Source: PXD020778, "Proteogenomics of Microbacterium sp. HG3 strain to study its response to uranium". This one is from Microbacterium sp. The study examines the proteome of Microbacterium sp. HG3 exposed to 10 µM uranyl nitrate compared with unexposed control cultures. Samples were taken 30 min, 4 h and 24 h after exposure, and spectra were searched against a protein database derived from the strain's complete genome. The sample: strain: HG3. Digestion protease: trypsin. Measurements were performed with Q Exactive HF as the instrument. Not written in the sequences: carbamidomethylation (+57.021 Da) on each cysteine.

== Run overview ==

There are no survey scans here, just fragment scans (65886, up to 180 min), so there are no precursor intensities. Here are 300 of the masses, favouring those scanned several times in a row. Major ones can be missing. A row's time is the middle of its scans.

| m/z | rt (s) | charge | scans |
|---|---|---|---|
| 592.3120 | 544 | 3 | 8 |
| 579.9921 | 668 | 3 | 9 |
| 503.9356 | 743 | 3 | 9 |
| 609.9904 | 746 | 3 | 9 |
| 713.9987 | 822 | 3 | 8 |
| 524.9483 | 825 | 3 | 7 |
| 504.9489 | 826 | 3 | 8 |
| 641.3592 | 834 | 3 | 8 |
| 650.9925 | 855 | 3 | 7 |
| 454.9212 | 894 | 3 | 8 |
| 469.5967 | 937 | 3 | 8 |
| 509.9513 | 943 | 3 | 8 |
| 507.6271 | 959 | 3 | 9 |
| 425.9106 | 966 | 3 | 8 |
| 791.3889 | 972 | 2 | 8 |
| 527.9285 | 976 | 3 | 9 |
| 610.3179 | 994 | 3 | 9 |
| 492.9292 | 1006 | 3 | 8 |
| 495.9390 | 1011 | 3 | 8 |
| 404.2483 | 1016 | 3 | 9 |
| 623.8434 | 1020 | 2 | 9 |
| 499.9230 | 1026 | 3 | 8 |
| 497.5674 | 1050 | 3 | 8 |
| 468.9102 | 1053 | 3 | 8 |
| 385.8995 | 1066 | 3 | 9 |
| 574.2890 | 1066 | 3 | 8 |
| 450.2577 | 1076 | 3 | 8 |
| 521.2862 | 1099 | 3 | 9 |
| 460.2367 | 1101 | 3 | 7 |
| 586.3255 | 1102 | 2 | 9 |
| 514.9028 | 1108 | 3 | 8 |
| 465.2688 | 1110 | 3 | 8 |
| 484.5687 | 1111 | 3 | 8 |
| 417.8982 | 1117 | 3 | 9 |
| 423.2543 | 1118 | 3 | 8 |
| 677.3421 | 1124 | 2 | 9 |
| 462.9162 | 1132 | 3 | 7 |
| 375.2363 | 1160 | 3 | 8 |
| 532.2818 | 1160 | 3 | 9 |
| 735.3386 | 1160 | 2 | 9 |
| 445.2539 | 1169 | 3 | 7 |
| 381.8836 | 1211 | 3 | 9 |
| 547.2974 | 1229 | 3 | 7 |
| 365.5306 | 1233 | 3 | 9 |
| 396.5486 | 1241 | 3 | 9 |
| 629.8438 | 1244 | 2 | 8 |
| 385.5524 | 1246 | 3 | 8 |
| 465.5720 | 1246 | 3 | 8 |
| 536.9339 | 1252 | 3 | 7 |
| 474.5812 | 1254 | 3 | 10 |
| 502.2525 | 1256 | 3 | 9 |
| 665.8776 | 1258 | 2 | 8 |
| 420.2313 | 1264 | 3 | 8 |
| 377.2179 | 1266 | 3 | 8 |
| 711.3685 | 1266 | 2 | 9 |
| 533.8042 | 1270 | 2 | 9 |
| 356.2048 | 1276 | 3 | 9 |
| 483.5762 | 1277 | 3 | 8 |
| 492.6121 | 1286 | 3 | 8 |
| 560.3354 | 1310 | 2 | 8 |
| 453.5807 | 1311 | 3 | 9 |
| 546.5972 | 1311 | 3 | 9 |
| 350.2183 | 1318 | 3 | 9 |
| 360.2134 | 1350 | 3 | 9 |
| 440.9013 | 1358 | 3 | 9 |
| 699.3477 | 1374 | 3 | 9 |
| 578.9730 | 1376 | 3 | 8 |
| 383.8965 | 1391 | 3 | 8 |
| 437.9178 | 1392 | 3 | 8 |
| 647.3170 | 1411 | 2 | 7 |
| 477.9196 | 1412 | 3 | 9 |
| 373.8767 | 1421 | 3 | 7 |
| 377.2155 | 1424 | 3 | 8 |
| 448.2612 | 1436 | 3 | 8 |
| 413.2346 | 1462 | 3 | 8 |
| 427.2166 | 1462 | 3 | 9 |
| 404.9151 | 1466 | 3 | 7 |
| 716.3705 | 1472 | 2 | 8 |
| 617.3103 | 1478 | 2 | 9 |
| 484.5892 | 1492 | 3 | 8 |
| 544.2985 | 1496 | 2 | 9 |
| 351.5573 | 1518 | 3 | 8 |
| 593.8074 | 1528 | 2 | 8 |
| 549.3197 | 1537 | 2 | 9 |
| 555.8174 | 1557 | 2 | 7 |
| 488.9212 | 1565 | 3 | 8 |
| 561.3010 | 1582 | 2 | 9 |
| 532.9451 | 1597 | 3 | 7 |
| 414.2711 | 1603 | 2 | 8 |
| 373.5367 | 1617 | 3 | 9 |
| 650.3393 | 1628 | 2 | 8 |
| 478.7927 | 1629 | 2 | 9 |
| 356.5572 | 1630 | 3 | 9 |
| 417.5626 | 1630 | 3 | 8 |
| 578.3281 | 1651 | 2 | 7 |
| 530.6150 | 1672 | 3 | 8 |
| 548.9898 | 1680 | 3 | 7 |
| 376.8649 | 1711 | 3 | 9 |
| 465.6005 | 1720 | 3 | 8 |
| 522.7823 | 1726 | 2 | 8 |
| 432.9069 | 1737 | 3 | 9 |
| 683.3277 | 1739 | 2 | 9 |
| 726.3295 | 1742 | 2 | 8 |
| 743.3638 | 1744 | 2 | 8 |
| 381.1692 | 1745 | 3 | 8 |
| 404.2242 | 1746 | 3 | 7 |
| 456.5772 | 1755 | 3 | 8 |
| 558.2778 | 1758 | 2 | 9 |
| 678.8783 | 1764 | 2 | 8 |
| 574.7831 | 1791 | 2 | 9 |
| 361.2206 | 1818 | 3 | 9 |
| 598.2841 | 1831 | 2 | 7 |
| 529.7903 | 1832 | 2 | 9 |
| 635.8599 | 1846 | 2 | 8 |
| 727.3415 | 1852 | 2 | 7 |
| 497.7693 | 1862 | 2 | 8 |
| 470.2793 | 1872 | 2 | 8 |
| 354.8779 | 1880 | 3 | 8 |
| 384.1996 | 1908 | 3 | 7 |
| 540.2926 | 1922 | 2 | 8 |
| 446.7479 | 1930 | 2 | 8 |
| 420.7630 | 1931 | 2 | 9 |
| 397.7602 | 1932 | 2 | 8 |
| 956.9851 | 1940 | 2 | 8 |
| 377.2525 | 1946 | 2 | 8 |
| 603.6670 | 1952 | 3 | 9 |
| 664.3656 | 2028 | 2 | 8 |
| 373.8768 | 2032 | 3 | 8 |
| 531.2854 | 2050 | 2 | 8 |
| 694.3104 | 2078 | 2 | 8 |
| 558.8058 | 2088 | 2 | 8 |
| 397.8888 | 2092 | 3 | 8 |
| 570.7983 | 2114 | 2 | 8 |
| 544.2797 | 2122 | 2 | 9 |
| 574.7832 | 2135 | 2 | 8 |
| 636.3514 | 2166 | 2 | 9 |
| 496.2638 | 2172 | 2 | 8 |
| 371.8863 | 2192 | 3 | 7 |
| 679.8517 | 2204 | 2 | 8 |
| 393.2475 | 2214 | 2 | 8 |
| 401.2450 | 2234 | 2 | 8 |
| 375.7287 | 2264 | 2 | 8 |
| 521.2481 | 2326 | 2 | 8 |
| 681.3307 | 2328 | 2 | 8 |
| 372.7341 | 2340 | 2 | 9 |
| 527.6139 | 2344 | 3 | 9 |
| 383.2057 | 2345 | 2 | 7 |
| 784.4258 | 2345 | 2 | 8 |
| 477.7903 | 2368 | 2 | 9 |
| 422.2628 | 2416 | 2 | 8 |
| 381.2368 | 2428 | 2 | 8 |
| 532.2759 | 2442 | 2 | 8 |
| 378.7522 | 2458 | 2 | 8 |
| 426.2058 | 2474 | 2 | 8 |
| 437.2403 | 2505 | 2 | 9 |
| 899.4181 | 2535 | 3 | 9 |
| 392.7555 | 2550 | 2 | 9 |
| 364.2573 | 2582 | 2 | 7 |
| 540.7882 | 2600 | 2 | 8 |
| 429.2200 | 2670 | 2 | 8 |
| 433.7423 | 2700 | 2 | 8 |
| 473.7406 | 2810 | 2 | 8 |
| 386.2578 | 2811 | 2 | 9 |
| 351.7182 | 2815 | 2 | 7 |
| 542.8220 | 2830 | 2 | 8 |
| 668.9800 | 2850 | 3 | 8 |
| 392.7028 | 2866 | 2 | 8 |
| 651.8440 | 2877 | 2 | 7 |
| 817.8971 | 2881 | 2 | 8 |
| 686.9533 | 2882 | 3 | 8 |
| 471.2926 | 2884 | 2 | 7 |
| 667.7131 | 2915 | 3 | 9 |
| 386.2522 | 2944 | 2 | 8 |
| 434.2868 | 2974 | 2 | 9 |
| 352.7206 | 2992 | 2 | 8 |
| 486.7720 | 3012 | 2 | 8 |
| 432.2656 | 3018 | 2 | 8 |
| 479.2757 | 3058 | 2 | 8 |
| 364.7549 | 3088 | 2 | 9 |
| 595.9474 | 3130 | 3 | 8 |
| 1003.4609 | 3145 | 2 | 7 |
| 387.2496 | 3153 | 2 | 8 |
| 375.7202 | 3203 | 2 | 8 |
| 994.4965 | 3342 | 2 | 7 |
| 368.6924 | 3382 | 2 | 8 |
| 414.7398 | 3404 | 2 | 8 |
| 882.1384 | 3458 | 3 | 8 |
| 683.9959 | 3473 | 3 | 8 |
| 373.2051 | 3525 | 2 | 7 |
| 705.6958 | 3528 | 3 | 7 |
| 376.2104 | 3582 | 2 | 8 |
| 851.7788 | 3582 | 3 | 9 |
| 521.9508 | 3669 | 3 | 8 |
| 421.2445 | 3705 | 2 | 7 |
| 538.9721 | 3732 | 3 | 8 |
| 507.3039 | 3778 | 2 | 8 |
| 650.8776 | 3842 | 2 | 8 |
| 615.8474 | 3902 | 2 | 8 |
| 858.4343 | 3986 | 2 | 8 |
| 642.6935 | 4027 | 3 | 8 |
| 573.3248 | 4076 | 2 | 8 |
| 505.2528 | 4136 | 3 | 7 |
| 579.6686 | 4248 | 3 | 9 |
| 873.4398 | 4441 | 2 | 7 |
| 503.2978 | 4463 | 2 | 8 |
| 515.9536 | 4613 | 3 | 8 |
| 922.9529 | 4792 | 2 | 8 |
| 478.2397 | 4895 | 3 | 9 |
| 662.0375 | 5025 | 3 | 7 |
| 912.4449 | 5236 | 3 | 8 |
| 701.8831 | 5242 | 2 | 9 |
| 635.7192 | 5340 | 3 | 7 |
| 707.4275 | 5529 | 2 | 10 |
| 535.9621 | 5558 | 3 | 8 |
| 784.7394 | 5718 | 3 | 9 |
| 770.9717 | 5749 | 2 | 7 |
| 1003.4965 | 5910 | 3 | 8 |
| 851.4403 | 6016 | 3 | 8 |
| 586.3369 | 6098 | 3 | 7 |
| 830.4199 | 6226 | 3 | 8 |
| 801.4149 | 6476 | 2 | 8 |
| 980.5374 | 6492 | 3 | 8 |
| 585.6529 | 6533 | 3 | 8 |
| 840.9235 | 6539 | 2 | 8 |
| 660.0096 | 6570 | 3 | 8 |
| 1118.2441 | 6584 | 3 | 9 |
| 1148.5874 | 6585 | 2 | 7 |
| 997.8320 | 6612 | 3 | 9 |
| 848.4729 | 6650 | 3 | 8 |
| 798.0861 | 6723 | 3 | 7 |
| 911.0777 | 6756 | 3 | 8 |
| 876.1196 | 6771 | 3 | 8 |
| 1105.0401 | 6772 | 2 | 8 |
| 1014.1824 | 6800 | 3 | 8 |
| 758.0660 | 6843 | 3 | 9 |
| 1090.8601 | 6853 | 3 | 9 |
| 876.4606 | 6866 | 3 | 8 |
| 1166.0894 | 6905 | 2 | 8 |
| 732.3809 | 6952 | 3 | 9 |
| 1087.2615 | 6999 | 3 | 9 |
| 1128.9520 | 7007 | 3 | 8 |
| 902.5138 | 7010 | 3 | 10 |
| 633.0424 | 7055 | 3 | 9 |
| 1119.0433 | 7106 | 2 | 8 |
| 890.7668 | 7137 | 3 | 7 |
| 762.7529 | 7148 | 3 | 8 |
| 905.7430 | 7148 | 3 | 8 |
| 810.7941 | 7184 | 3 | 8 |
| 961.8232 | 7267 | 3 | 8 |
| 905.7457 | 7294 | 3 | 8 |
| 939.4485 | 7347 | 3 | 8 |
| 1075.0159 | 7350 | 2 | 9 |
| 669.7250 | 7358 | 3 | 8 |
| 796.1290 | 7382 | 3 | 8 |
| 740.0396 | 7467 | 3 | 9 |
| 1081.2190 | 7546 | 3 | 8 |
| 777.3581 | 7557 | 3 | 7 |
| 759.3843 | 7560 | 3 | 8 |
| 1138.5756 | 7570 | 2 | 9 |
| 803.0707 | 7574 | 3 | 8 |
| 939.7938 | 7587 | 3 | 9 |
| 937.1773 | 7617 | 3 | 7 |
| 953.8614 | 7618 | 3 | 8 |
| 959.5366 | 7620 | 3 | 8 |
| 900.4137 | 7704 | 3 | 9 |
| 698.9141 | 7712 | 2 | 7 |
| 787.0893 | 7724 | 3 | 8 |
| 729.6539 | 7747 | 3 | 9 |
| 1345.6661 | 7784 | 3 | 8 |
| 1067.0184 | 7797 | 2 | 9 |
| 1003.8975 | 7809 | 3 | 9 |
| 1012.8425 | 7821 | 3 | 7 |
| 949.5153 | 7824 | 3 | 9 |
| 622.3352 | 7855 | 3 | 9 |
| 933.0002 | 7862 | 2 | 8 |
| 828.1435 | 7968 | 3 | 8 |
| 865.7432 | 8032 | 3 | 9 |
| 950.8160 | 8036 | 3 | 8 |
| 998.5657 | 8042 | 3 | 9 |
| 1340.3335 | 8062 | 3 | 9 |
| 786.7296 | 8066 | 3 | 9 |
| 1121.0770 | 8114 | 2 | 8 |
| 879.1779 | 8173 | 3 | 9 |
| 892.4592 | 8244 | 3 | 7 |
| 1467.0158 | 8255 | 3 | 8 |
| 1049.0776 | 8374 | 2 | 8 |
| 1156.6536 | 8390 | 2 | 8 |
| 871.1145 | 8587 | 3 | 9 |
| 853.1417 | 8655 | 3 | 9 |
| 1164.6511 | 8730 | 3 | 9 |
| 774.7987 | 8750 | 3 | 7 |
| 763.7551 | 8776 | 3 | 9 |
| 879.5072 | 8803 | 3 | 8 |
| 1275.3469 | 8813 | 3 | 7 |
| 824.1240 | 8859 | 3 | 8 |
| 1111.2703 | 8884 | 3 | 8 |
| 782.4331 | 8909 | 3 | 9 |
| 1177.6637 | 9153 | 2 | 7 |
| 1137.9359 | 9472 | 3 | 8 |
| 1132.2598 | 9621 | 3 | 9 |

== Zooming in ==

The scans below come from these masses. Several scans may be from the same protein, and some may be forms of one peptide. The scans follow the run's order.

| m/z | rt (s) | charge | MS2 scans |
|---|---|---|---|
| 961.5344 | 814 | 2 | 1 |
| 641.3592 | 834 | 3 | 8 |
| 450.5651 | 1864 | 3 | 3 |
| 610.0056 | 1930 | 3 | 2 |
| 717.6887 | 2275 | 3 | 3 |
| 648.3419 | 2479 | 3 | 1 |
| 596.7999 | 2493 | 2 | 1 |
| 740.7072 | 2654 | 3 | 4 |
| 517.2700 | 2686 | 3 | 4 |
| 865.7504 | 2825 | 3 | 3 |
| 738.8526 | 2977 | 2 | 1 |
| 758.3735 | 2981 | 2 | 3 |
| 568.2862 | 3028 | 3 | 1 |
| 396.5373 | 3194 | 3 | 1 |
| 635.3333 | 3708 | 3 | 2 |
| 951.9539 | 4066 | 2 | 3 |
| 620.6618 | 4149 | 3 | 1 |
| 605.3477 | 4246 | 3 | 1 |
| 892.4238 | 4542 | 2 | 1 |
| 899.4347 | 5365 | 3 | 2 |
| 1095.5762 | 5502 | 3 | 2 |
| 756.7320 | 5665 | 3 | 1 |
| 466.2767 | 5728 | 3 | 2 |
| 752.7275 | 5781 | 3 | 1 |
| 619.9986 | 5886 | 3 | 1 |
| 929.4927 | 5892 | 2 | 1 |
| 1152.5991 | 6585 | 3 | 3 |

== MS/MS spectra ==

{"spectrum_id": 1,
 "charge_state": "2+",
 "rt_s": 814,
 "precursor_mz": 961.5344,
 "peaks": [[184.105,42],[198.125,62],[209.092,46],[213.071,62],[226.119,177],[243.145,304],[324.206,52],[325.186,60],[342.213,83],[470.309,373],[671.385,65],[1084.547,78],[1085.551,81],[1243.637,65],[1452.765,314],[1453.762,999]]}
Candidate: KVNKPLSAHFEAAGVTPR
Conf.: toss-up, 60%
Not ruled out: none
Fragment assignments: {"671.385": "y_7", "1084.547": "y_10", "1452.765": "y_14", "342.213": "b_3", "470.309": "b_4", "324.206": "b_3-18", "325.186": "b_3-17", "1085.551": "y_10 M+1"}

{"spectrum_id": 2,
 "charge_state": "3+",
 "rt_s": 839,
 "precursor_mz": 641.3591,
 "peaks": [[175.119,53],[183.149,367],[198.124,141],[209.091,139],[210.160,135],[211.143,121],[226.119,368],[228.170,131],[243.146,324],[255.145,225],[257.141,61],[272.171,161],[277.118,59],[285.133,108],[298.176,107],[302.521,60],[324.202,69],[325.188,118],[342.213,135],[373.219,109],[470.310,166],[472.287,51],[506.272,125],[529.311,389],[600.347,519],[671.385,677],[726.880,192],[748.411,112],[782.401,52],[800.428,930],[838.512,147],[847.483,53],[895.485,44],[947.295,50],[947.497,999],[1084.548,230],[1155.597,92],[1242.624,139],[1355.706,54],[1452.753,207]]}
Candidate: KVNKPLSAHFEAAGVTPR
Conf.: near certain, 99%
Not ruled out: none
Fragment assignments: {"175.119": "y_1", "272.171": "y_2", "373.219": "y_3", "472.287": "y_4", "529.311": "y_5", "600.347": "y_6", "671.385": "y_7", "800.428": "y_8", "947.497": "y_9", "1084.548": "y_10", "1155.597": "y_11", "1242.624": "y_12", "1355.706": "y_13", "1452.753": "y_14", "726.880": "y_14^2+", "228.170": "b_2", "342.213": "b_3", "470.310": "b_4", "838.512": "b_8", "255.145": "y_2-17", "210.160": "b_2-18", "211.143": "b_2-17", "324.202": "b_3-18", "325.188": "b_3-17", "243.146": "NK internal", "257.141": "HF-28 internal", "277.118": "FE internal", "285.133": "HF internal", "298.176": "PLS internal", "506.272": "PLSAH internal"}

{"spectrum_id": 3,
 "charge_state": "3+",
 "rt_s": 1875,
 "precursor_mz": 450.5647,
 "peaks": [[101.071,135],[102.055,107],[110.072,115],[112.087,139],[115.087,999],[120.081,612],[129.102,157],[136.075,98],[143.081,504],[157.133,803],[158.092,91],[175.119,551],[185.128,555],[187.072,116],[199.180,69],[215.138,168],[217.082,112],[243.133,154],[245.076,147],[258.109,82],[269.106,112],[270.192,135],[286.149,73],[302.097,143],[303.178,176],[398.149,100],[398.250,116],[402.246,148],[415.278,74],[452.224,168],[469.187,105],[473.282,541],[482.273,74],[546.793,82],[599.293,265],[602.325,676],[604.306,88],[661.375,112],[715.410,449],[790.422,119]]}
Candidate: AADEGVETVFRR
Conf.: very likely, 90%
Not ruled out: none
From: Kojibiose phosphorylase (MLI01_04840, A0A4Y4B456, Microbacterium maritypicum)
Fragment assignments: {"175.119": "y_1", "482.273": "y_8^2+", "546.793": "y_9^2+", "604.306": "y_10^2+", "143.081": "b_2", "258.109": "b_3", "158.092": "y_1-17", "661.375": "y_5-17", "790.422": "y_6-17", "115.087": "a_2", "302.097": "DEG internal", "102.055": "immonium E", "112.087": "immonium R-17", "120.081": "immonium F"}
Probably mixed in: ALIEAVGAR [z=2] - b_2 185.128, y_3 303.178, y_4 402.246, y_5 473.282, y_6 602.325, y_7 715.410

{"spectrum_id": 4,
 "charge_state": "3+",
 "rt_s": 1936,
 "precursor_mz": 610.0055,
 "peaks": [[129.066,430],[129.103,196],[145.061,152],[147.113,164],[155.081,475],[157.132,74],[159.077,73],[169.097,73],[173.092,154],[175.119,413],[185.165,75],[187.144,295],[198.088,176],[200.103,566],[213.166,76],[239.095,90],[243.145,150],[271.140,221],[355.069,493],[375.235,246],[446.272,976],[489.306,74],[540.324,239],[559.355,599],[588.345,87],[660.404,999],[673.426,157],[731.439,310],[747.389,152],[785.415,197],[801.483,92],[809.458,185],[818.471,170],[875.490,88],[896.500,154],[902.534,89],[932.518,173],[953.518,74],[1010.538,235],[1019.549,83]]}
Candidate: AGAALRPATSGGSATIASLR
Conf.: likely, 70%
Not ruled out: AGAAIRPATSGGSATIASLR - long shot, 30%
These differ only by I and L, which have the same mass.
Fragment assignments (best match): {"175.119": "y_1", "375.235": "y_3", "446.272": "y_4", "559.355": "y_5", "660.404": "y_6", "731.439": "y_7", "818.471": "y_8", "875.490": "y_9", "932.518": "y_10", "1019.549": "y_11", "129.066": "b_2", "200.103": "b_3", "271.140": "b_4", "540.324": "b_6", "809.458": "b_9", "896.500": "b_10", "953.518": "b_11", "1010.538": "b_12", "243.145": "a_4", "145.061": "SG internal", "155.081": "AT-18 internal", "159.077": "SA internal", "169.097": "PA internal", "173.092": "AT internal"}

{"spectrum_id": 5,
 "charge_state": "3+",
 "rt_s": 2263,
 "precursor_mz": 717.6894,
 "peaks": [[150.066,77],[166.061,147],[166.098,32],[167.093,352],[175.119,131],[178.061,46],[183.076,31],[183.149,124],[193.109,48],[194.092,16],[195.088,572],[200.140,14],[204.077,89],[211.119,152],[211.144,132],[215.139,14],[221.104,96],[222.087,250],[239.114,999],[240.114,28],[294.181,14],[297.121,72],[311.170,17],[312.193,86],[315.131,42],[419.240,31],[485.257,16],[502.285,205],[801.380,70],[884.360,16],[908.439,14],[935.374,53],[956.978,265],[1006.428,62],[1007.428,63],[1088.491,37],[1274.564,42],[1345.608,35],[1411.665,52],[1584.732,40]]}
Candidate: THPLTPAAAWTQMQDGNRR
Conf.: very likely, 90%
Not ruled out: none
Fragment assignments: {"175.119": "y_1", "502.285": "y_4", "801.380": "y_14^2+", "956.978": "y_17^2+", "239.114": "b_2", "485.257": "y_4-17", "1088.491": "y_9-17", "1274.564": "y_10-17", "1345.608": "y_11-17", "1584.732": "y_14-17", "221.104": "b_2-18", "211.119": "a_2", "183.149": "PL-28 internal", "211.144": "PL internal", "215.139": "LT internal", "294.181": "PLT-18 internal", "311.170": "PAAA internal", "312.193": "PLT internal"}

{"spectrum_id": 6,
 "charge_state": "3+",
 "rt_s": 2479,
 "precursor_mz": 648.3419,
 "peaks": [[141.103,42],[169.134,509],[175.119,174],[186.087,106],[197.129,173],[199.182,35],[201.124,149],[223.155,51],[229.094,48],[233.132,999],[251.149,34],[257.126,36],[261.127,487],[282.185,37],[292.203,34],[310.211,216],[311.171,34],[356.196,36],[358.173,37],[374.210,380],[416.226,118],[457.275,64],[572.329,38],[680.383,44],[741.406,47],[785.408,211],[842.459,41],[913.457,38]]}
Candidate: M(ox)LLGQVNAAVGATERPGSR
Conf.: very likely, 90%
Not ruled out: none
Fragment assignments: {"175.119": "y_1", "416.226": "y_4", "572.329": "y_5", "785.408": "y_16^2+", "261.127": "b_2", "374.210": "b_3", "913.457": "y_9-17", "197.129": "b_2-64", "310.211": "b_3-64", "356.196": "b_3-18", "233.132": "a_2", "186.087": "GQ internal", "257.126": "NAA internal"}

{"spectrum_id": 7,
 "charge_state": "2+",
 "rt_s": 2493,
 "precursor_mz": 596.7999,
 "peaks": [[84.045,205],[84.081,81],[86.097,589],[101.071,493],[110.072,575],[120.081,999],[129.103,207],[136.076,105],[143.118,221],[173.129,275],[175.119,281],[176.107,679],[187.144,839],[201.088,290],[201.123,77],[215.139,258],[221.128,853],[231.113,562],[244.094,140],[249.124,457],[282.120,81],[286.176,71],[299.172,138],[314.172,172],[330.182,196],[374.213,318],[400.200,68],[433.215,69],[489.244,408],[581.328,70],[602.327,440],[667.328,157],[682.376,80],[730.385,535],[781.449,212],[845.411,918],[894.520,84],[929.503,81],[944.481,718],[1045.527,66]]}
Candidate: FTVDQIDQAR
Conf.: near certain, 99%
Not ruled out: none
Fragment assignments: {"175.119": "y_1", "374.213": "y_3", "489.244": "y_4", "602.327": "y_5", "730.385": "y_6", "845.411": "y_7", "944.481": "y_8", "1045.527": "y_9", "249.124": "b_2", "231.113": "b_2-18", "330.182": "b_3-18", "221.128": "a_2", "173.129": "TV-28 internal", "201.123": "TV internal", "244.094": "DQ internal", "84.045": "immonium Q-17", "86.097": "immonium L/I", "101.071": "immonium Q", "120.081": "immonium F"}

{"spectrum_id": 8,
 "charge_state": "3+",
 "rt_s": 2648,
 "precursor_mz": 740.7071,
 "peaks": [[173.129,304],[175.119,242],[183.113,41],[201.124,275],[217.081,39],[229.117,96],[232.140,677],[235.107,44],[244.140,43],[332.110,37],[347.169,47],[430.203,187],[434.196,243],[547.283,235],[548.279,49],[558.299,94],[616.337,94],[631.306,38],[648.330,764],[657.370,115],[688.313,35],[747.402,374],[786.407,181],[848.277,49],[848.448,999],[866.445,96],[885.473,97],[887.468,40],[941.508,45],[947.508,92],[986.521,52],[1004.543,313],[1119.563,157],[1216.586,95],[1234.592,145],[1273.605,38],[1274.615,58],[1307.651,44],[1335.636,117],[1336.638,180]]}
Candidate: SRADKVEVTDDGVTVTLSDGR
Conf.: near certain, 99%
Not ruled out: none
Fragment assignments: {"175.119": "y_1", "232.140": "y_2", "347.169": "y_3", "434.196": "y_4", "547.283": "y_5", "648.330": "y_6", "747.402": "y_7", "848.448": "y_8", "947.508": "y_9", "1004.543": "y_10", "1119.563": "y_11", "1234.592": "y_12", "1335.636": "y_13", "244.140": "b_2", "430.203": "b_4", "558.299": "b_5", "657.370": "b_6", "786.407": "b_7", "885.473": "b_8", "986.521": "b_9", "1216.586": "b_11", "1273.605": "b_12", "631.306": "y_6-17", "173.129": "VT-28 internal", "183.113": "VT-18 internal", "201.124": "VT internal", "217.081": "TD internal", "229.117": "VE internal", "332.110": "TDD internal", "1274.615": "b_12 M+1", "1336.638": "y_13 M+1"}

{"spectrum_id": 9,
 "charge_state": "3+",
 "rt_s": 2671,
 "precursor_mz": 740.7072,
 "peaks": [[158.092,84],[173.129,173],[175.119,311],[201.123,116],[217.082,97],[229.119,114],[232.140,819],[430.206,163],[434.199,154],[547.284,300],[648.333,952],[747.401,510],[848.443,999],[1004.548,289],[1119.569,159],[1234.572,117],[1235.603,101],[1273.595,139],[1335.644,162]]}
The same precursor as scan 8 and at about the same time. The peaks in common include that scan's y_5, y_6, y_7, y_8, y_10, y_11, y_12 and y_13.
Candidate: SRADKVEVTDDGVTVTLSDGR
Conf.: near certain, 99%
Not ruled out: none
Fragment assignments: {"175.119": "y_1", "232.140": "y_2", "434.199": "y_4", "547.284": "y_5", "648.333": "y_6", "747.401": "y_7", "848.443": "y_8", "1004.548": "y_10", "1119.569": "y_11", "1234.572": "y_12", "1335.644": "y_13", "158.092": "b_3^2+", "430.206": "b_4", "1273.595": "b_12", "173.129": "VT-28 internal", "201.123": "VT internal", "217.082": "TD internal", "229.119": "VE internal"}

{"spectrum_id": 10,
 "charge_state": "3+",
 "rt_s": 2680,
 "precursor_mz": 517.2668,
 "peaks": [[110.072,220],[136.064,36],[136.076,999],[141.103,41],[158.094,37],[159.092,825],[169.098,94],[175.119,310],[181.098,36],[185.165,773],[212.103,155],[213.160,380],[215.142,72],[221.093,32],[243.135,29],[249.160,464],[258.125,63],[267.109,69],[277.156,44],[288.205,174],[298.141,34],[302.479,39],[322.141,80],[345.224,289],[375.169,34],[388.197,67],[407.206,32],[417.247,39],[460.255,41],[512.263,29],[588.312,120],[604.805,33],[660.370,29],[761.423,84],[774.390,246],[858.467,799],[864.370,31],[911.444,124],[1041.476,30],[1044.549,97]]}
Candidate: VLEPAEHWQDGLR
Conf.: very likely, 90%
Not ruled out: none
From: Kojibiose phosphorylase (MLI01_04840, A0A4Y4B456, Microbacterium maritypicum)
Fragment assignments: {"175.119": "y_1", "288.205": "y_2", "345.224": "y_3", "460.255": "y_4", "588.312": "y_5", "774.390": "y_6", "911.444": "y_7", "213.160": "b_2", "158.094": "y_1-17", "185.165": "a_2", "141.103": "PA-28 internal", "169.098": "PA internal", "215.142": "LE-28 internal", "243.135": "LE internal", "267.109": "EH internal", "298.141": "EPA internal", "110.072": "immonium H", "159.092": "immonium W"}
Probably mixed in: IYGTAWPTKDELR [z=3] - b_2 277.156, y_3 417.247, y_5 660.370, y_7 858.467, y_8 1044.549

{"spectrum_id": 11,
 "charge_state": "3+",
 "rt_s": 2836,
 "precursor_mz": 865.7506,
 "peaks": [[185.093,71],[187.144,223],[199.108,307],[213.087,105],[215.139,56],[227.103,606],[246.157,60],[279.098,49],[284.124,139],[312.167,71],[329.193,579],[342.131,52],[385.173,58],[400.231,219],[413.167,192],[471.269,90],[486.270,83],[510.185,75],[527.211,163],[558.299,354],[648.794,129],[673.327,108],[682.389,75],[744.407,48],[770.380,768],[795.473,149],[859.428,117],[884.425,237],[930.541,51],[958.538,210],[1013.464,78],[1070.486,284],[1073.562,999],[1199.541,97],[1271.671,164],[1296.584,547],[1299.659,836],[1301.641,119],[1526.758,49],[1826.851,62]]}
Candidate: TIDRPVLYDPEPEGENPDSAAPGR
Conf.: near certain, 99%
Not ruled out: none
Fragment assignments: {"329.193": "y_3", "400.231": "y_4", "471.269": "y_5", "558.299": "y_6", "673.327": "y_7", "770.380": "y_8", "884.425": "y_9", "1013.464": "y_10", "1070.486": "y_11", "1199.541": "y_12", "1296.584": "y_13", "648.794": "y_13^2+", "215.139": "b_2", "486.270": "b_4", "682.389": "b_6", "795.473": "b_7", "958.538": "b_8", "1073.562": "b_9", "1299.659": "b_11", "312.167": "y_3-17", "187.144": "a_2", "930.541": "a_8", "1271.671": "a_11", "185.093": "DP-28 internal", "199.108": "PE-28 internal", "213.087": "DP internal", "227.103": "PE internal", "279.098": "YD internal", "284.124": "PEG internal", "342.131": "DPE internal", "413.167": "EPEG internal", "527.211": "PEGEN internal"}

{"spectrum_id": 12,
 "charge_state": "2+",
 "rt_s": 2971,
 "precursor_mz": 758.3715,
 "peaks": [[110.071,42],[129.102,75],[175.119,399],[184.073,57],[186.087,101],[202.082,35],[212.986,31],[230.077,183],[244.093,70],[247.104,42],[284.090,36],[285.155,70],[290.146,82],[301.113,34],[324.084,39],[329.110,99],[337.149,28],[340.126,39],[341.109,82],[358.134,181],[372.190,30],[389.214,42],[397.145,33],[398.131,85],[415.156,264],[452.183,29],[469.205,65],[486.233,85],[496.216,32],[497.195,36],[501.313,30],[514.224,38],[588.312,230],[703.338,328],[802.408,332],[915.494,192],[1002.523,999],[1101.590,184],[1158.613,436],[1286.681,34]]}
Candidate: NDQGVSLVDQAVDR
Conf.: near certain, 99%
Not ruled out: none
Fragment assignments: {"175.119": "y_1", "290.146": "y_2", "389.214": "y_3", "588.312": "y_5", "703.338": "y_6", "802.408": "y_7", "915.494": "y_8", "1002.523": "y_9", "1101.590": "y_10", "1158.613": "y_11", "1286.681": "y_12", "230.077": "b_2", "358.134": "b_3", "415.156": "b_4", "514.224": "b_5", "372.190": "y_3-17", "340.126": "b_3-18", "341.109": "b_3-17", "397.145": "b_4-18", "398.131": "b_4-17", "496.216": "b_5-18", "497.195": "b_5-17", "202.082": "a_2", "486.233": "a_5", "186.087": "QG internal", "244.093": "DQ internal", "285.155": "QGV internal", "301.113": "DQG internal"}

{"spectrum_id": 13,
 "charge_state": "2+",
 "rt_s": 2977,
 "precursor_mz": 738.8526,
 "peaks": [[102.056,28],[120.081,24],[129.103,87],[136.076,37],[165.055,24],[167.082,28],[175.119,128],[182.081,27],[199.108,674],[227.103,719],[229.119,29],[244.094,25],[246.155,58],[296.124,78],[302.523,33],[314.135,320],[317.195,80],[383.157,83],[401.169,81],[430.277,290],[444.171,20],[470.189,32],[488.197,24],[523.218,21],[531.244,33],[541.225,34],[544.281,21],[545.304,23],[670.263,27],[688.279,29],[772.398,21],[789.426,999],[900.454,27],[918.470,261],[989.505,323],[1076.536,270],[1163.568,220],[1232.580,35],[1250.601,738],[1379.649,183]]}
Candidate: PESSSAEPFDLAAR
Conf.: near certain, 99%
Not ruled out: none
Fragment assignments: {"175.119": "y_1", "246.155": "y_2", "317.195": "y_3", "430.277": "y_4", "545.304": "y_5", "789.426": "y_7", "918.470": "y_8", "989.505": "y_9", "1076.536": "y_10", "1163.568": "y_11", "1250.601": "y_12", "1379.649": "y_13", "227.103": "b_2", "314.135": "b_3", "401.169": "b_4", "488.197": "b_5", "688.279": "b_7", "772.398": "y_7-17", "900.454": "y_8-18", "1232.580": "y_12-18", "296.124": "b_3-18", "383.157": "b_4-18", "470.189": "b_5-18", "541.225": "b_6-18", "670.263": "b_7-18", "199.108": "a_2", "229.119": "DL internal", "102.056": "immonium E", "120.081": "immonium F"}

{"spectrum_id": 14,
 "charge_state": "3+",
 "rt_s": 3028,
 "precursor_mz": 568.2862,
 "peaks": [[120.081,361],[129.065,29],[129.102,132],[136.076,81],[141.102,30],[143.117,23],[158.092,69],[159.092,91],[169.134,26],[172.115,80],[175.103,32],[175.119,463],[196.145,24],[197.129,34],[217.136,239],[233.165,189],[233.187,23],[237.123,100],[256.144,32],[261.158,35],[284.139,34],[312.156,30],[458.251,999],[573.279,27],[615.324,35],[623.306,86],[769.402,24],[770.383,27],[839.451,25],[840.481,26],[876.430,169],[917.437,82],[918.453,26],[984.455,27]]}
Candidate: MIDRDRFPVDPWR
Conf.: very likely, 90%
Not ruled out: none
From: Kojibiose phosphorylase (MLI01_04840, A0A4Y4B456, Microbacterium maritypicum)
Fragment assignments: {"175.119": "y_1", "458.251": "y_3", "573.279": "y_4", "769.402": "y_6", "623.306": "b_10^2+", "158.092": "y_1-17", "917.437": "b_7-17", "217.136": "a_2", "169.134": "PV-28 internal", "197.129": "PV internal", "256.144": "PW-28 internal", "284.139": "PW internal", "312.156": "PVD internal", "120.081": "immonium F", "159.092": "immonium W"}

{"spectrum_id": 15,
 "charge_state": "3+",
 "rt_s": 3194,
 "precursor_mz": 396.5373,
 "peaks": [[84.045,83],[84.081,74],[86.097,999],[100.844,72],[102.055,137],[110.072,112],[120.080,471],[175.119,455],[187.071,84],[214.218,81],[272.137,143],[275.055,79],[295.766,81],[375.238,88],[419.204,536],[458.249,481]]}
Candidate: DRFPVDPWR
Conf.: near certain, 98%
Not ruled out: none
From: Kojibiose phosphorylase (MLI01_04840, A0A4Y4B456, Microbacterium maritypicum)
Fragment assignments: {"175.119": "y_1", "458.249": "y_3", "272.137": "b_2", "419.204": "b_3", "120.080": "immonium F"}

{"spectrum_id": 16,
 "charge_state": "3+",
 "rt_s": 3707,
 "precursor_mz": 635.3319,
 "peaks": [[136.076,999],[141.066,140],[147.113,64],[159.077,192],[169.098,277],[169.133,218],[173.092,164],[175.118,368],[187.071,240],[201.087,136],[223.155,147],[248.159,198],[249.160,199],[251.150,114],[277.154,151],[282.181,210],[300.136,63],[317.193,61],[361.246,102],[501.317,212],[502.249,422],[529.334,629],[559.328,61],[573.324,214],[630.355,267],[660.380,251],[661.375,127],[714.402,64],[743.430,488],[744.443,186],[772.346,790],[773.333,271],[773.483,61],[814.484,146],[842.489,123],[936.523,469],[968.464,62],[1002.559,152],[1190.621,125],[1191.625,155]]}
Candidate: GEDVKENPVYLMPAITK
Conf.: near certain, 99%
Not ruled out: none
Fragment assignments: {"147.113": "y_1", "248.159": "y_2", "361.246": "y_3", "529.334": "y_5", "660.380": "y_6", "936.523": "y_8", "187.071": "b_2", "772.346": "b_7", "968.464": "b_9", "159.077": "a_2", "169.098": "PA internal", "249.160": "YL-28 internal", "277.154": "YL internal", "282.181": "PAI internal", "300.136": "MPA internal", "136.076": "immonium Y"}
Probably mixed in: HIGGHIVGMSTALEAIAAR [z=3] - y_1 175.118, b_2 251.150, y_3 317.193, y_5 501.317, b_5 502.249, y_6 630.355, b_7 714.402, y_10 1002.559, y_12 1190.621

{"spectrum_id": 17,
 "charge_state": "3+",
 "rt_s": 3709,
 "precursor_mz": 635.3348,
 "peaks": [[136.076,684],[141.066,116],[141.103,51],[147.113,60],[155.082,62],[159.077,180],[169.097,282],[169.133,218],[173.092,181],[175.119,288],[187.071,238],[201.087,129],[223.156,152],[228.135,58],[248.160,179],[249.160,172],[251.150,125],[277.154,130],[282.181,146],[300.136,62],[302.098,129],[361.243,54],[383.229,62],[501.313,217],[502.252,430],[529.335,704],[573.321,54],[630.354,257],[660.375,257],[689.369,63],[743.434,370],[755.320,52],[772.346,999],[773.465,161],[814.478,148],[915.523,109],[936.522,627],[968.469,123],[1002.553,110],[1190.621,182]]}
The same precursor as scan 16 and at about the same time. The peaks in common include that scan's b_7, b_9, y_1, y_2, y_3, y_5, y_6 and y_8.
Candidate: GEDVKENPVYLMPAITK
Conf.: near certain, 99%
Not ruled out: none
Fragment assignments: {"147.113": "y_1", "248.160": "y_2", "361.243": "y_3", "529.335": "y_5", "660.375": "y_6", "773.465": "y_7", "936.522": "y_8", "187.071": "b_2", "302.098": "b_3", "772.346": "b_7", "968.469": "b_9", "755.320": "b_7-17", "159.077": "a_2", "141.103": "PA-28 internal", "169.097": "PA internal", "249.160": "YL-28 internal", "277.154": "YL internal", "282.181": "PAI internal", "300.136": "MPA internal", "383.229": "PAIT internal", "136.076": "immonium Y"}
Probably mixed in: HIGGHIVGMSTALEAIAAR [z=3] - y_1 175.119, b_2 251.150, y_5 501.313, b_5 502.252, y_6 630.354, y_8 814.478, y_9 915.523, y_10 1002.553, y_12 1190.621

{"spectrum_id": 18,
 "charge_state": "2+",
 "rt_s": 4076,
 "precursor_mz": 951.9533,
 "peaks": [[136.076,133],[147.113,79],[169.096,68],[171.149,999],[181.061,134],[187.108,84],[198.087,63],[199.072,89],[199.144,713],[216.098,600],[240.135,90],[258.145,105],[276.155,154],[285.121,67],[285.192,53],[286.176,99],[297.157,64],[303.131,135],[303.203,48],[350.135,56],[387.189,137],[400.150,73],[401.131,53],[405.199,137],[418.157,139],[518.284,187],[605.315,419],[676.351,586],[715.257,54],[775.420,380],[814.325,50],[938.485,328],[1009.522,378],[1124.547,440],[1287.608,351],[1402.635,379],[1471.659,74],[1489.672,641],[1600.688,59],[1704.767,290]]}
Candidate: VVSQSDYDAYVASLEEK
Conf.: near certain, 99%
Not ruled out: none
Fragment assignments: {"147.113": "y_1", "276.155": "y_2", "405.199": "y_3", "518.284": "y_4", "605.315": "y_5", "676.351": "y_6", "775.420": "y_7", "938.485": "y_8", "1009.522": "y_9", "1124.547": "y_10", "1287.608": "y_11", "1402.635": "y_12", "1489.672": "y_13", "1704.767": "y_15", "199.144": "b_2", "286.176": "b_3", "258.145": "y_2-18", "387.189": "y_3-18", "1471.659": "y_13-18", "1600.688": "y_14-17", "171.149": "a_2", "169.096": "VS-18 internal", "187.108": "VS internal", "198.087": "SQ-18 internal", "216.098": "SQ internal", "285.121": "SQS-18 internal", "303.131": "SQS internal", "350.135": "YDA internal", "418.157": "SQSD internal", "136.076": "immonium Y"}

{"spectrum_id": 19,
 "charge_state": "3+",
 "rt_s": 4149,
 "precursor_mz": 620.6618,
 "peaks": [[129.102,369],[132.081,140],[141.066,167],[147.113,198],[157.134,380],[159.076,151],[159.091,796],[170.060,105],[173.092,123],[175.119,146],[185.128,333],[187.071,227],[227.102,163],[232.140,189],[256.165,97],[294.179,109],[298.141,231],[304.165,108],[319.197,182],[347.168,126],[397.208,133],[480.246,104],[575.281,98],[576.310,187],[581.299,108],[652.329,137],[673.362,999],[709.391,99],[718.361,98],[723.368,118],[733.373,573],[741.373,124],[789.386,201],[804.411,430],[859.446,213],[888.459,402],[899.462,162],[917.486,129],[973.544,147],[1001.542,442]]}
Candidate: LADRFDAVIWPTATQR
Conf.: near certain, 99%
Not ruled out: none
Fragment assignments: {"175.119": "y_1", "576.310": "y_5", "673.362": "y_6", "859.446": "y_7", "185.128": "b_2", "789.386": "b_7", "888.459": "b_8", "1001.542": "b_9", "157.134": "a_2", "973.544": "a_9", "159.076": "AD-28 internal", "173.092": "TA internal", "187.071": "AD internal", "159.091": "immonium W"}

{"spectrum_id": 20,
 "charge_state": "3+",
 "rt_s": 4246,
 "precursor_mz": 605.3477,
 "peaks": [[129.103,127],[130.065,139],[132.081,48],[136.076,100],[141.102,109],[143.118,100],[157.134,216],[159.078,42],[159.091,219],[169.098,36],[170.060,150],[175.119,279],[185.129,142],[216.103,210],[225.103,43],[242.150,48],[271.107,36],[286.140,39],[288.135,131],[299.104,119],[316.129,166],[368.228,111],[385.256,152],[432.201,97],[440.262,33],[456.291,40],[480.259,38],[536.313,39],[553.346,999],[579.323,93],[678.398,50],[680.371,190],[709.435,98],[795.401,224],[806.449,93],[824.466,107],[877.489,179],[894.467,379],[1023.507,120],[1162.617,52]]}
Candidate: GLTAHVVQALDGVPAPLR
Conf.: near certain, 99%
Not ruled out: none
Fragment assignments: {"175.119": "y_1", "385.256": "y_3", "456.291": "y_4", "553.346": "y_5", "709.435": "y_7", "824.466": "y_8", "480.259": "b_5", "579.323": "b_6", "678.398": "b_7", "806.449": "b_8", "877.489": "b_9", "1162.617": "b_12", "368.228": "y_3-17", "536.313": "y_5-17", "143.118": "a_2", "141.102": "PA-28 internal", "157.134": "AL-28 internal", "169.098": "PA internal", "185.129": "AL internal", "286.140": "LDG internal"}

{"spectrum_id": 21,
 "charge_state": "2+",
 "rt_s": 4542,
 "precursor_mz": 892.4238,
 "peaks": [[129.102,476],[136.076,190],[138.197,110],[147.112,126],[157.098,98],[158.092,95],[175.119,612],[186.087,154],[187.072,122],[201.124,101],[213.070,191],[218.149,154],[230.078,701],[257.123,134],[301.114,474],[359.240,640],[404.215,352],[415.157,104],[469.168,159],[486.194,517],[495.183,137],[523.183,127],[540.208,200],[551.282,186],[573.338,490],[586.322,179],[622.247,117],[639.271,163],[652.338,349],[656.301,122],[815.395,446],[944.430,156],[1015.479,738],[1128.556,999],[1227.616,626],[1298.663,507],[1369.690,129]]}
Candidate: NDANAAVLAEYTFGEAK
Conf.: very likely, 90%
Not ruled out: none
Fragment assignments: {"147.112": "y_1", "218.149": "y_2", "404.215": "y_4", "551.282": "y_5", "652.338": "y_6", "815.395": "y_7", "944.430": "y_8", "1015.479": "y_9", "1128.556": "y_10", "1227.616": "y_11", "1298.663": "y_12", "1369.690": "y_13", "230.078": "b_2", "301.114": "b_3", "415.157": "b_4", "486.194": "b_5", "656.301": "b_7", "129.102": "y_1-18", "201.124": "y_2-17", "469.168": "b_5-17", "540.208": "b_6-17", "639.271": "b_7-17", "158.092": "AN-28 internal", "186.087": "AN internal", "187.072": "DA internal", "257.123": "ANA internal", "136.076": "immonium Y"}

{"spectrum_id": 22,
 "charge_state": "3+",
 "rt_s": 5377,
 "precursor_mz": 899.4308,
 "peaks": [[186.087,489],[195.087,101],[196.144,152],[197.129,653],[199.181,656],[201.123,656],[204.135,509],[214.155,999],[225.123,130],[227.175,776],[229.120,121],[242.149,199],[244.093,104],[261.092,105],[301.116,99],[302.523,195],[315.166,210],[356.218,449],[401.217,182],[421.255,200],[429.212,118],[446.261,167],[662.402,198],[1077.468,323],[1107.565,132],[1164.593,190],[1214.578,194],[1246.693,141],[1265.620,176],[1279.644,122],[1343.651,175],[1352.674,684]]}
Candidate: unassigned

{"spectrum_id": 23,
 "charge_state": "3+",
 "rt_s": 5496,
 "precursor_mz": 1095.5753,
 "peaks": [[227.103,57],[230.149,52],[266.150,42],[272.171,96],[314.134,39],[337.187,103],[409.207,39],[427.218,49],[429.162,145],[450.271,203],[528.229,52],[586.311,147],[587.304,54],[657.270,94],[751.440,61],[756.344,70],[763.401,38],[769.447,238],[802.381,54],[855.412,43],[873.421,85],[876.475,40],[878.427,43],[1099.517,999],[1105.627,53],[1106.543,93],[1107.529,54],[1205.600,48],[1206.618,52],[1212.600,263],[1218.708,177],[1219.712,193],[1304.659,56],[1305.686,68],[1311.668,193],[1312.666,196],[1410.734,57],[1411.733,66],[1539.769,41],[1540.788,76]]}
Candidate: TKIPETVPPAAIPTDDVEVVLPEATDQWPR
Conf.: very likely, 90%
Not ruled out: none
Fragment assignments: {"272.171": "y_2", "586.311": "y_4", "802.381": "y_6", "873.421": "y_7", "1099.517": "y_9", "1212.600": "y_10", "1311.668": "y_11", "1410.734": "y_12", "1539.769": "y_13", "230.149": "b_2", "769.447": "b_7", "1105.627": "b_11", "1218.708": "b_12", "855.412": "y_7-18", "751.440": "b_7-18", "227.103": "PE internal", "266.150": "PPA internal", "314.134": "PTD internal", "337.187": "PPAA internal", "427.218": "PETV internal", "429.162": "PTDD internal", "450.271": "PPAAI internal", "528.229": "PTDDV internal", "657.270": "PTDDVE internal", "1219.712": "b_12 M+1", "1312.666": "y_11 M+1", "1411.733": "y_12 M+1"}

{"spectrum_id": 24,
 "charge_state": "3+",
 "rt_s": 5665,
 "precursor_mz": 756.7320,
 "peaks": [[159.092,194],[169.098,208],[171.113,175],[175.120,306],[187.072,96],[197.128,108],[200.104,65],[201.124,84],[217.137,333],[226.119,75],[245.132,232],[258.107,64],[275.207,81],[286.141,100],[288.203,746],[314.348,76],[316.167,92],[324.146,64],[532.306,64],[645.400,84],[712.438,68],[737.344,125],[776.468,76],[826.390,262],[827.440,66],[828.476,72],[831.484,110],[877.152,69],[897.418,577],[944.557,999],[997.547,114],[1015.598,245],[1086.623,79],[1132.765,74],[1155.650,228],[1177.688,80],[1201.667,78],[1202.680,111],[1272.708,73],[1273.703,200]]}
Candidate: HWATATSAAVADAAPAFILDLR
Conf.: near certain, 99%
Not ruled out: none
Fragment assignments: {"175.120": "y_1", "288.203": "y_2", "776.468": "y_6", "944.557": "y_8", "1015.598": "y_9", "1086.623": "y_10", "1201.667": "y_11", "1272.708": "y_12", "324.146": "b_2", "826.390": "b_8", "897.418": "b_9", "737.344": "b_7-18", "169.098": "AP internal", "171.113": "AV internal", "187.072": "AD internal", "258.107": "ADA internal", "286.141": "VAD internal", "316.167": "PAF internal", "159.092": "immonium W", "1202.680": "y_11 M+1"}

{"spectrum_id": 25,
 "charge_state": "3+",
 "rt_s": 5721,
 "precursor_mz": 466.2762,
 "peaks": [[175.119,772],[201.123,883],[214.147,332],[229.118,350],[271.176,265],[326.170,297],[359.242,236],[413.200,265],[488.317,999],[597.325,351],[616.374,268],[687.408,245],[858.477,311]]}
Candidate: SPLDIALAQTVLR
Conf.: near certain, 99%
Not ruled out: none
Fragment assignments: {"175.119": "y_1", "488.317": "y_4", "616.374": "y_5", "687.408": "y_6", "413.200": "b_4", "597.325": "b_6", "271.176": "y_2-17", "201.123": "TV internal", "229.118": "LD internal", "326.170": "PLD internal"}

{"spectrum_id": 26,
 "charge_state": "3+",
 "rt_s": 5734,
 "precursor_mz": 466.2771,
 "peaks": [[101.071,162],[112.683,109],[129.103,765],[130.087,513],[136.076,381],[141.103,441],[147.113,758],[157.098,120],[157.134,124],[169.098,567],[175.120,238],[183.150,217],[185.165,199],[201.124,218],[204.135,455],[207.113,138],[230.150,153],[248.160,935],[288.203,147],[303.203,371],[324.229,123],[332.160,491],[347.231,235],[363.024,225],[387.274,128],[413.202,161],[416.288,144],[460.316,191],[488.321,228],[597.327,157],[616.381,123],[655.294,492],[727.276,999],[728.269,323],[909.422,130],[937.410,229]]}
Same precursor as scan 25 and at about the same time. Shared peaks include scan 25's b_4, b_6, y_1, y_4 and y_5.
Candidate: SPLDIALAQTVLR
Conf.: very likely, 90%
Not ruled out: none
Fragment assignments: {"175.120": "y_1", "288.203": "y_2", "387.274": "y_3", "488.321": "y_4", "616.381": "y_5", "413.202": "b_4", "597.327": "b_6", "157.098": "a_2", "101.071": "immonium Q"}

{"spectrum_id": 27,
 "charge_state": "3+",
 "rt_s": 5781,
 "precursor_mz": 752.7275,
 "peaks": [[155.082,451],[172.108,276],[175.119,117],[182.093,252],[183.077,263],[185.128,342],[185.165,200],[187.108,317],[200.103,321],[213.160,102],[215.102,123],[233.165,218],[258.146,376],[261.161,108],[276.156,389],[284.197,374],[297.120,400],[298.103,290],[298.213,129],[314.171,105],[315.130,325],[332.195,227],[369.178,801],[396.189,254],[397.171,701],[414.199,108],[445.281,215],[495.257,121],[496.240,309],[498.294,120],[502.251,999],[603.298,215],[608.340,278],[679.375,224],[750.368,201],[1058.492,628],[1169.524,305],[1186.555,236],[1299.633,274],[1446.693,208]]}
Candidate: QADVVLALFLQGNHFTPEEK
Conf.: near certain, 99%
Not ruled out: none
From: Kojibiose phosphorylase (MLI01_04840, A0A4Y4B456, Microbacterium maritypicum)
Fragment assignments: {"276.156": "y_2", "502.251": "y_4", "603.298": "y_5", "750.368": "y_6", "1058.492": "y_9", "1186.555": "y_10", "1299.633": "y_11", "1446.693": "y_12", "200.103": "b_2", "315.130": "b_3", "414.199": "b_4", "258.146": "y_2-18", "1169.524": "y_10-17", "182.093": "b_2-18", "183.077": "b_2-17", "297.120": "b_3-18", "298.103": "b_3-17", "396.189": "b_4-18", "397.171": "b_4-17", "495.257": "b_5-18", "496.240": "b_5-17", "608.340": "b_6-18", "679.375": "b_7-18", "172.108": "a_2", "185.128": "LA internal", "185.165": "VL-28 internal", "187.108": "DV-28 internal", "213.160": "VL internal", "215.102": "DV internal", "233.165": "LF-28 internal", "261.161": "LF internal", "284.197": "VLA internal", "298.213": "LAL internal", "314.171": "DVV internal", "332.195": "ALF internal", "445.281": "LALF internal"}

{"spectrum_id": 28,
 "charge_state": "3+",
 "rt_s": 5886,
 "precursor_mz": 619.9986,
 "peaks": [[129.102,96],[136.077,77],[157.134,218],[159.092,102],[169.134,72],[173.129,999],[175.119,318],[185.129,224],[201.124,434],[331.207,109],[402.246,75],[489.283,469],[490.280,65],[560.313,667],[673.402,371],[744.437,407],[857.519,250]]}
Candidate: SLAGAEWNTAIALASAGVR
Conf.: near certain, 99%
Not ruled out: none
Fragment assignments: {"175.119": "y_1", "331.207": "y_3", "402.246": "y_4", "489.283": "y_5", "560.313": "y_6", "673.402": "y_7", "744.437": "y_8", "857.519": "y_9", "201.124": "b_2", "173.129": "a_2", "157.134": "LA-28 internal", "185.129": "LA internal", "159.092": "immonium W"}

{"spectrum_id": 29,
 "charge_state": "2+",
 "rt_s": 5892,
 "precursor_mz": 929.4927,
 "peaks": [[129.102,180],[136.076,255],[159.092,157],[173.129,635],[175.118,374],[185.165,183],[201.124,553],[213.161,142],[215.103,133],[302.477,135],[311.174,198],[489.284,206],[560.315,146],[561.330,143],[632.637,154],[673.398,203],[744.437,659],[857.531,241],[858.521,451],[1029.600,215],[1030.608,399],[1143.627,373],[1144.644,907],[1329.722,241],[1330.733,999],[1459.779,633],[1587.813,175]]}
Same neutral mass as scan 28, at another charge and at about the same time. Recurring here: that scan's b_2, y_1, y_5, y_6, y_7, y_8 and y_9.
Candidate: SLAGAEWNTAIALASAGVR
Conf.: near certain, 99%
Not ruled out: none
Fragment assignments: {"175.118": "y_1", "489.284": "y_5", "560.315": "y_6", "673.398": "y_7", "744.437": "y_8", "857.531": "y_9", "1029.600": "y_11", "1143.627": "y_12", "1329.722": "y_13", "201.124": "b_2", "311.174": "b_4-18", "173.129": "a_2", "159.092": "immonium W"}

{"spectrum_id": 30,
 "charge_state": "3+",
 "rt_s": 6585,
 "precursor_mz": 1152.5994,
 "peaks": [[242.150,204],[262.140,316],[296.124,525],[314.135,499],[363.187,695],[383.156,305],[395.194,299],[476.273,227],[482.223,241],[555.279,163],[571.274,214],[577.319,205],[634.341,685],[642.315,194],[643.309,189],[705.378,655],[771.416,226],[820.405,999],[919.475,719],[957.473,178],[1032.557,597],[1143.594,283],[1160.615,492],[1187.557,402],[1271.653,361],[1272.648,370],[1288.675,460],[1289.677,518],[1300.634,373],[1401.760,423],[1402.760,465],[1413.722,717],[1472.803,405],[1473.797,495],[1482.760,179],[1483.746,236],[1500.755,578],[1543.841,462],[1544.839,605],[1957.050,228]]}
Candidate: IANSQEKDATELISPESVAALQQLVDAGTLTDK
Conf.: near certain, 99%
Not ruled out: none
Fragment assignments: {"262.140": "y_2", "363.187": "y_3", "476.273": "y_4", "577.319": "y_5", "634.341": "y_6", "705.378": "y_7", "820.405": "y_8", "919.475": "y_9", "1032.557": "y_10", "1160.615": "y_11", "1288.675": "y_12", "1401.760": "y_13", "1472.803": "y_14", "1543.841": "y_15", "643.309": "b_6", "957.473": "b_9", "1187.557": "b_11", "1300.634": "b_12", "1413.722": "b_13", "1500.755": "b_14", "1143.594": "y_11-17", "1271.653": "y_12-17", "642.315": "b_12-17^2+", "1272.648": "a_12", "242.150": "LQ internal", "296.124": "SPE-18 internal", "314.135": "SPE internal", "555.279": "PESVAA internal", "1289.677": "y_12 M+1", "1402.760": "y_13 M+1", "1473.797": "y_14 M+1", "1544.839": "y_15 M+1"}

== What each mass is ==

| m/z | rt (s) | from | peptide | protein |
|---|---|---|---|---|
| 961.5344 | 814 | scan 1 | KVNKPLSAHFEAAGVTPR (uncertain) | - |
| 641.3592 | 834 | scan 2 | KVNKPLSAHFEAAGVTPR | - |
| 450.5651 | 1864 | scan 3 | AADEGVETVFRR | Kojibiose phosphorylase (A0A4Y4B456) |
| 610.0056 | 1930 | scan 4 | AGAALRPATSGGSATIASLR (I or L uncertain) | - |
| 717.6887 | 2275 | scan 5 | THPLTPAAAWTQMQDGNRR | - |
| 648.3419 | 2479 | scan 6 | M(ox)LLGQVNAAVGATERPGSR | - |
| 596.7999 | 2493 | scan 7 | FTVDQIDQAR | - |
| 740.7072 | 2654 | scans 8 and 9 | SRADKVEVTDDGVTVTLSDGR | - |
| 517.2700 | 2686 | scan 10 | VLEPAEHWQDGLR | Kojibiose phosphorylase (A0A4Y4B456) |
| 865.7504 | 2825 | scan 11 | TIDRPVLYDPEPEGENPDSAAPGR | - |
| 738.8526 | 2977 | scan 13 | PESSSAEPFDLAAR | - |
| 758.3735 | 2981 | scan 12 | NDQGVSLVDQAVDR | - |
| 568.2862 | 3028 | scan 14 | MIDRDRFPVDPWR | Kojibiose phosphorylase (A0A4Y4B456) |
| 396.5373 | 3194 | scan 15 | DRFPVDPWR | Kojibiose phosphorylase (A0A4Y4B456) |
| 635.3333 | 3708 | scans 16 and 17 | GEDVKENPVYLMPAITK | - |
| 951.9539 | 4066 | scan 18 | VVSQSDYDAYVASLEEK | - |
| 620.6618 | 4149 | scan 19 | LADRFDAVIWPTATQR | - |
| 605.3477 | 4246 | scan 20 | GLTAHVVQALDGVPAPLR | - |
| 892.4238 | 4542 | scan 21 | NDANAAVLAEYTFGEAK | - |
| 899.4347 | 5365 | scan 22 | not assigned | - |
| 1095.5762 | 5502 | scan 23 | TKIPETVPPAAIPTDDVEVVLPEATDQWPR | - |
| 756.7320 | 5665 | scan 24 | HWATATSAAVADAAPAFILDLR | - |
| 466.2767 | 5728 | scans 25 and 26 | SPLDIALAQTVLR | - |
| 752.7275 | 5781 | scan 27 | QADVVLALFLQGNHFTPEEK | Kojibiose phosphorylase (A0A4Y4B456) |
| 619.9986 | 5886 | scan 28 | SLAGAEWNTAIALASAGVR | - |
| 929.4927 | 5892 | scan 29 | SLAGAEWNTAIALASAGVR | - |
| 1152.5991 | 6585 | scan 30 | IANSQEKDATELISPESVAALQQLVDAGTLTDK | - |

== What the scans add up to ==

- Scans 3, 10, 14, 15 and 27: 5 peptides of Kojibiose phosphorylase (MLI01_04840, A0A4Y4B456, Microbacterium maritypicum). These scans cover residues 1-13, 204-216, 299-310 and 622-641 of its 834 residues.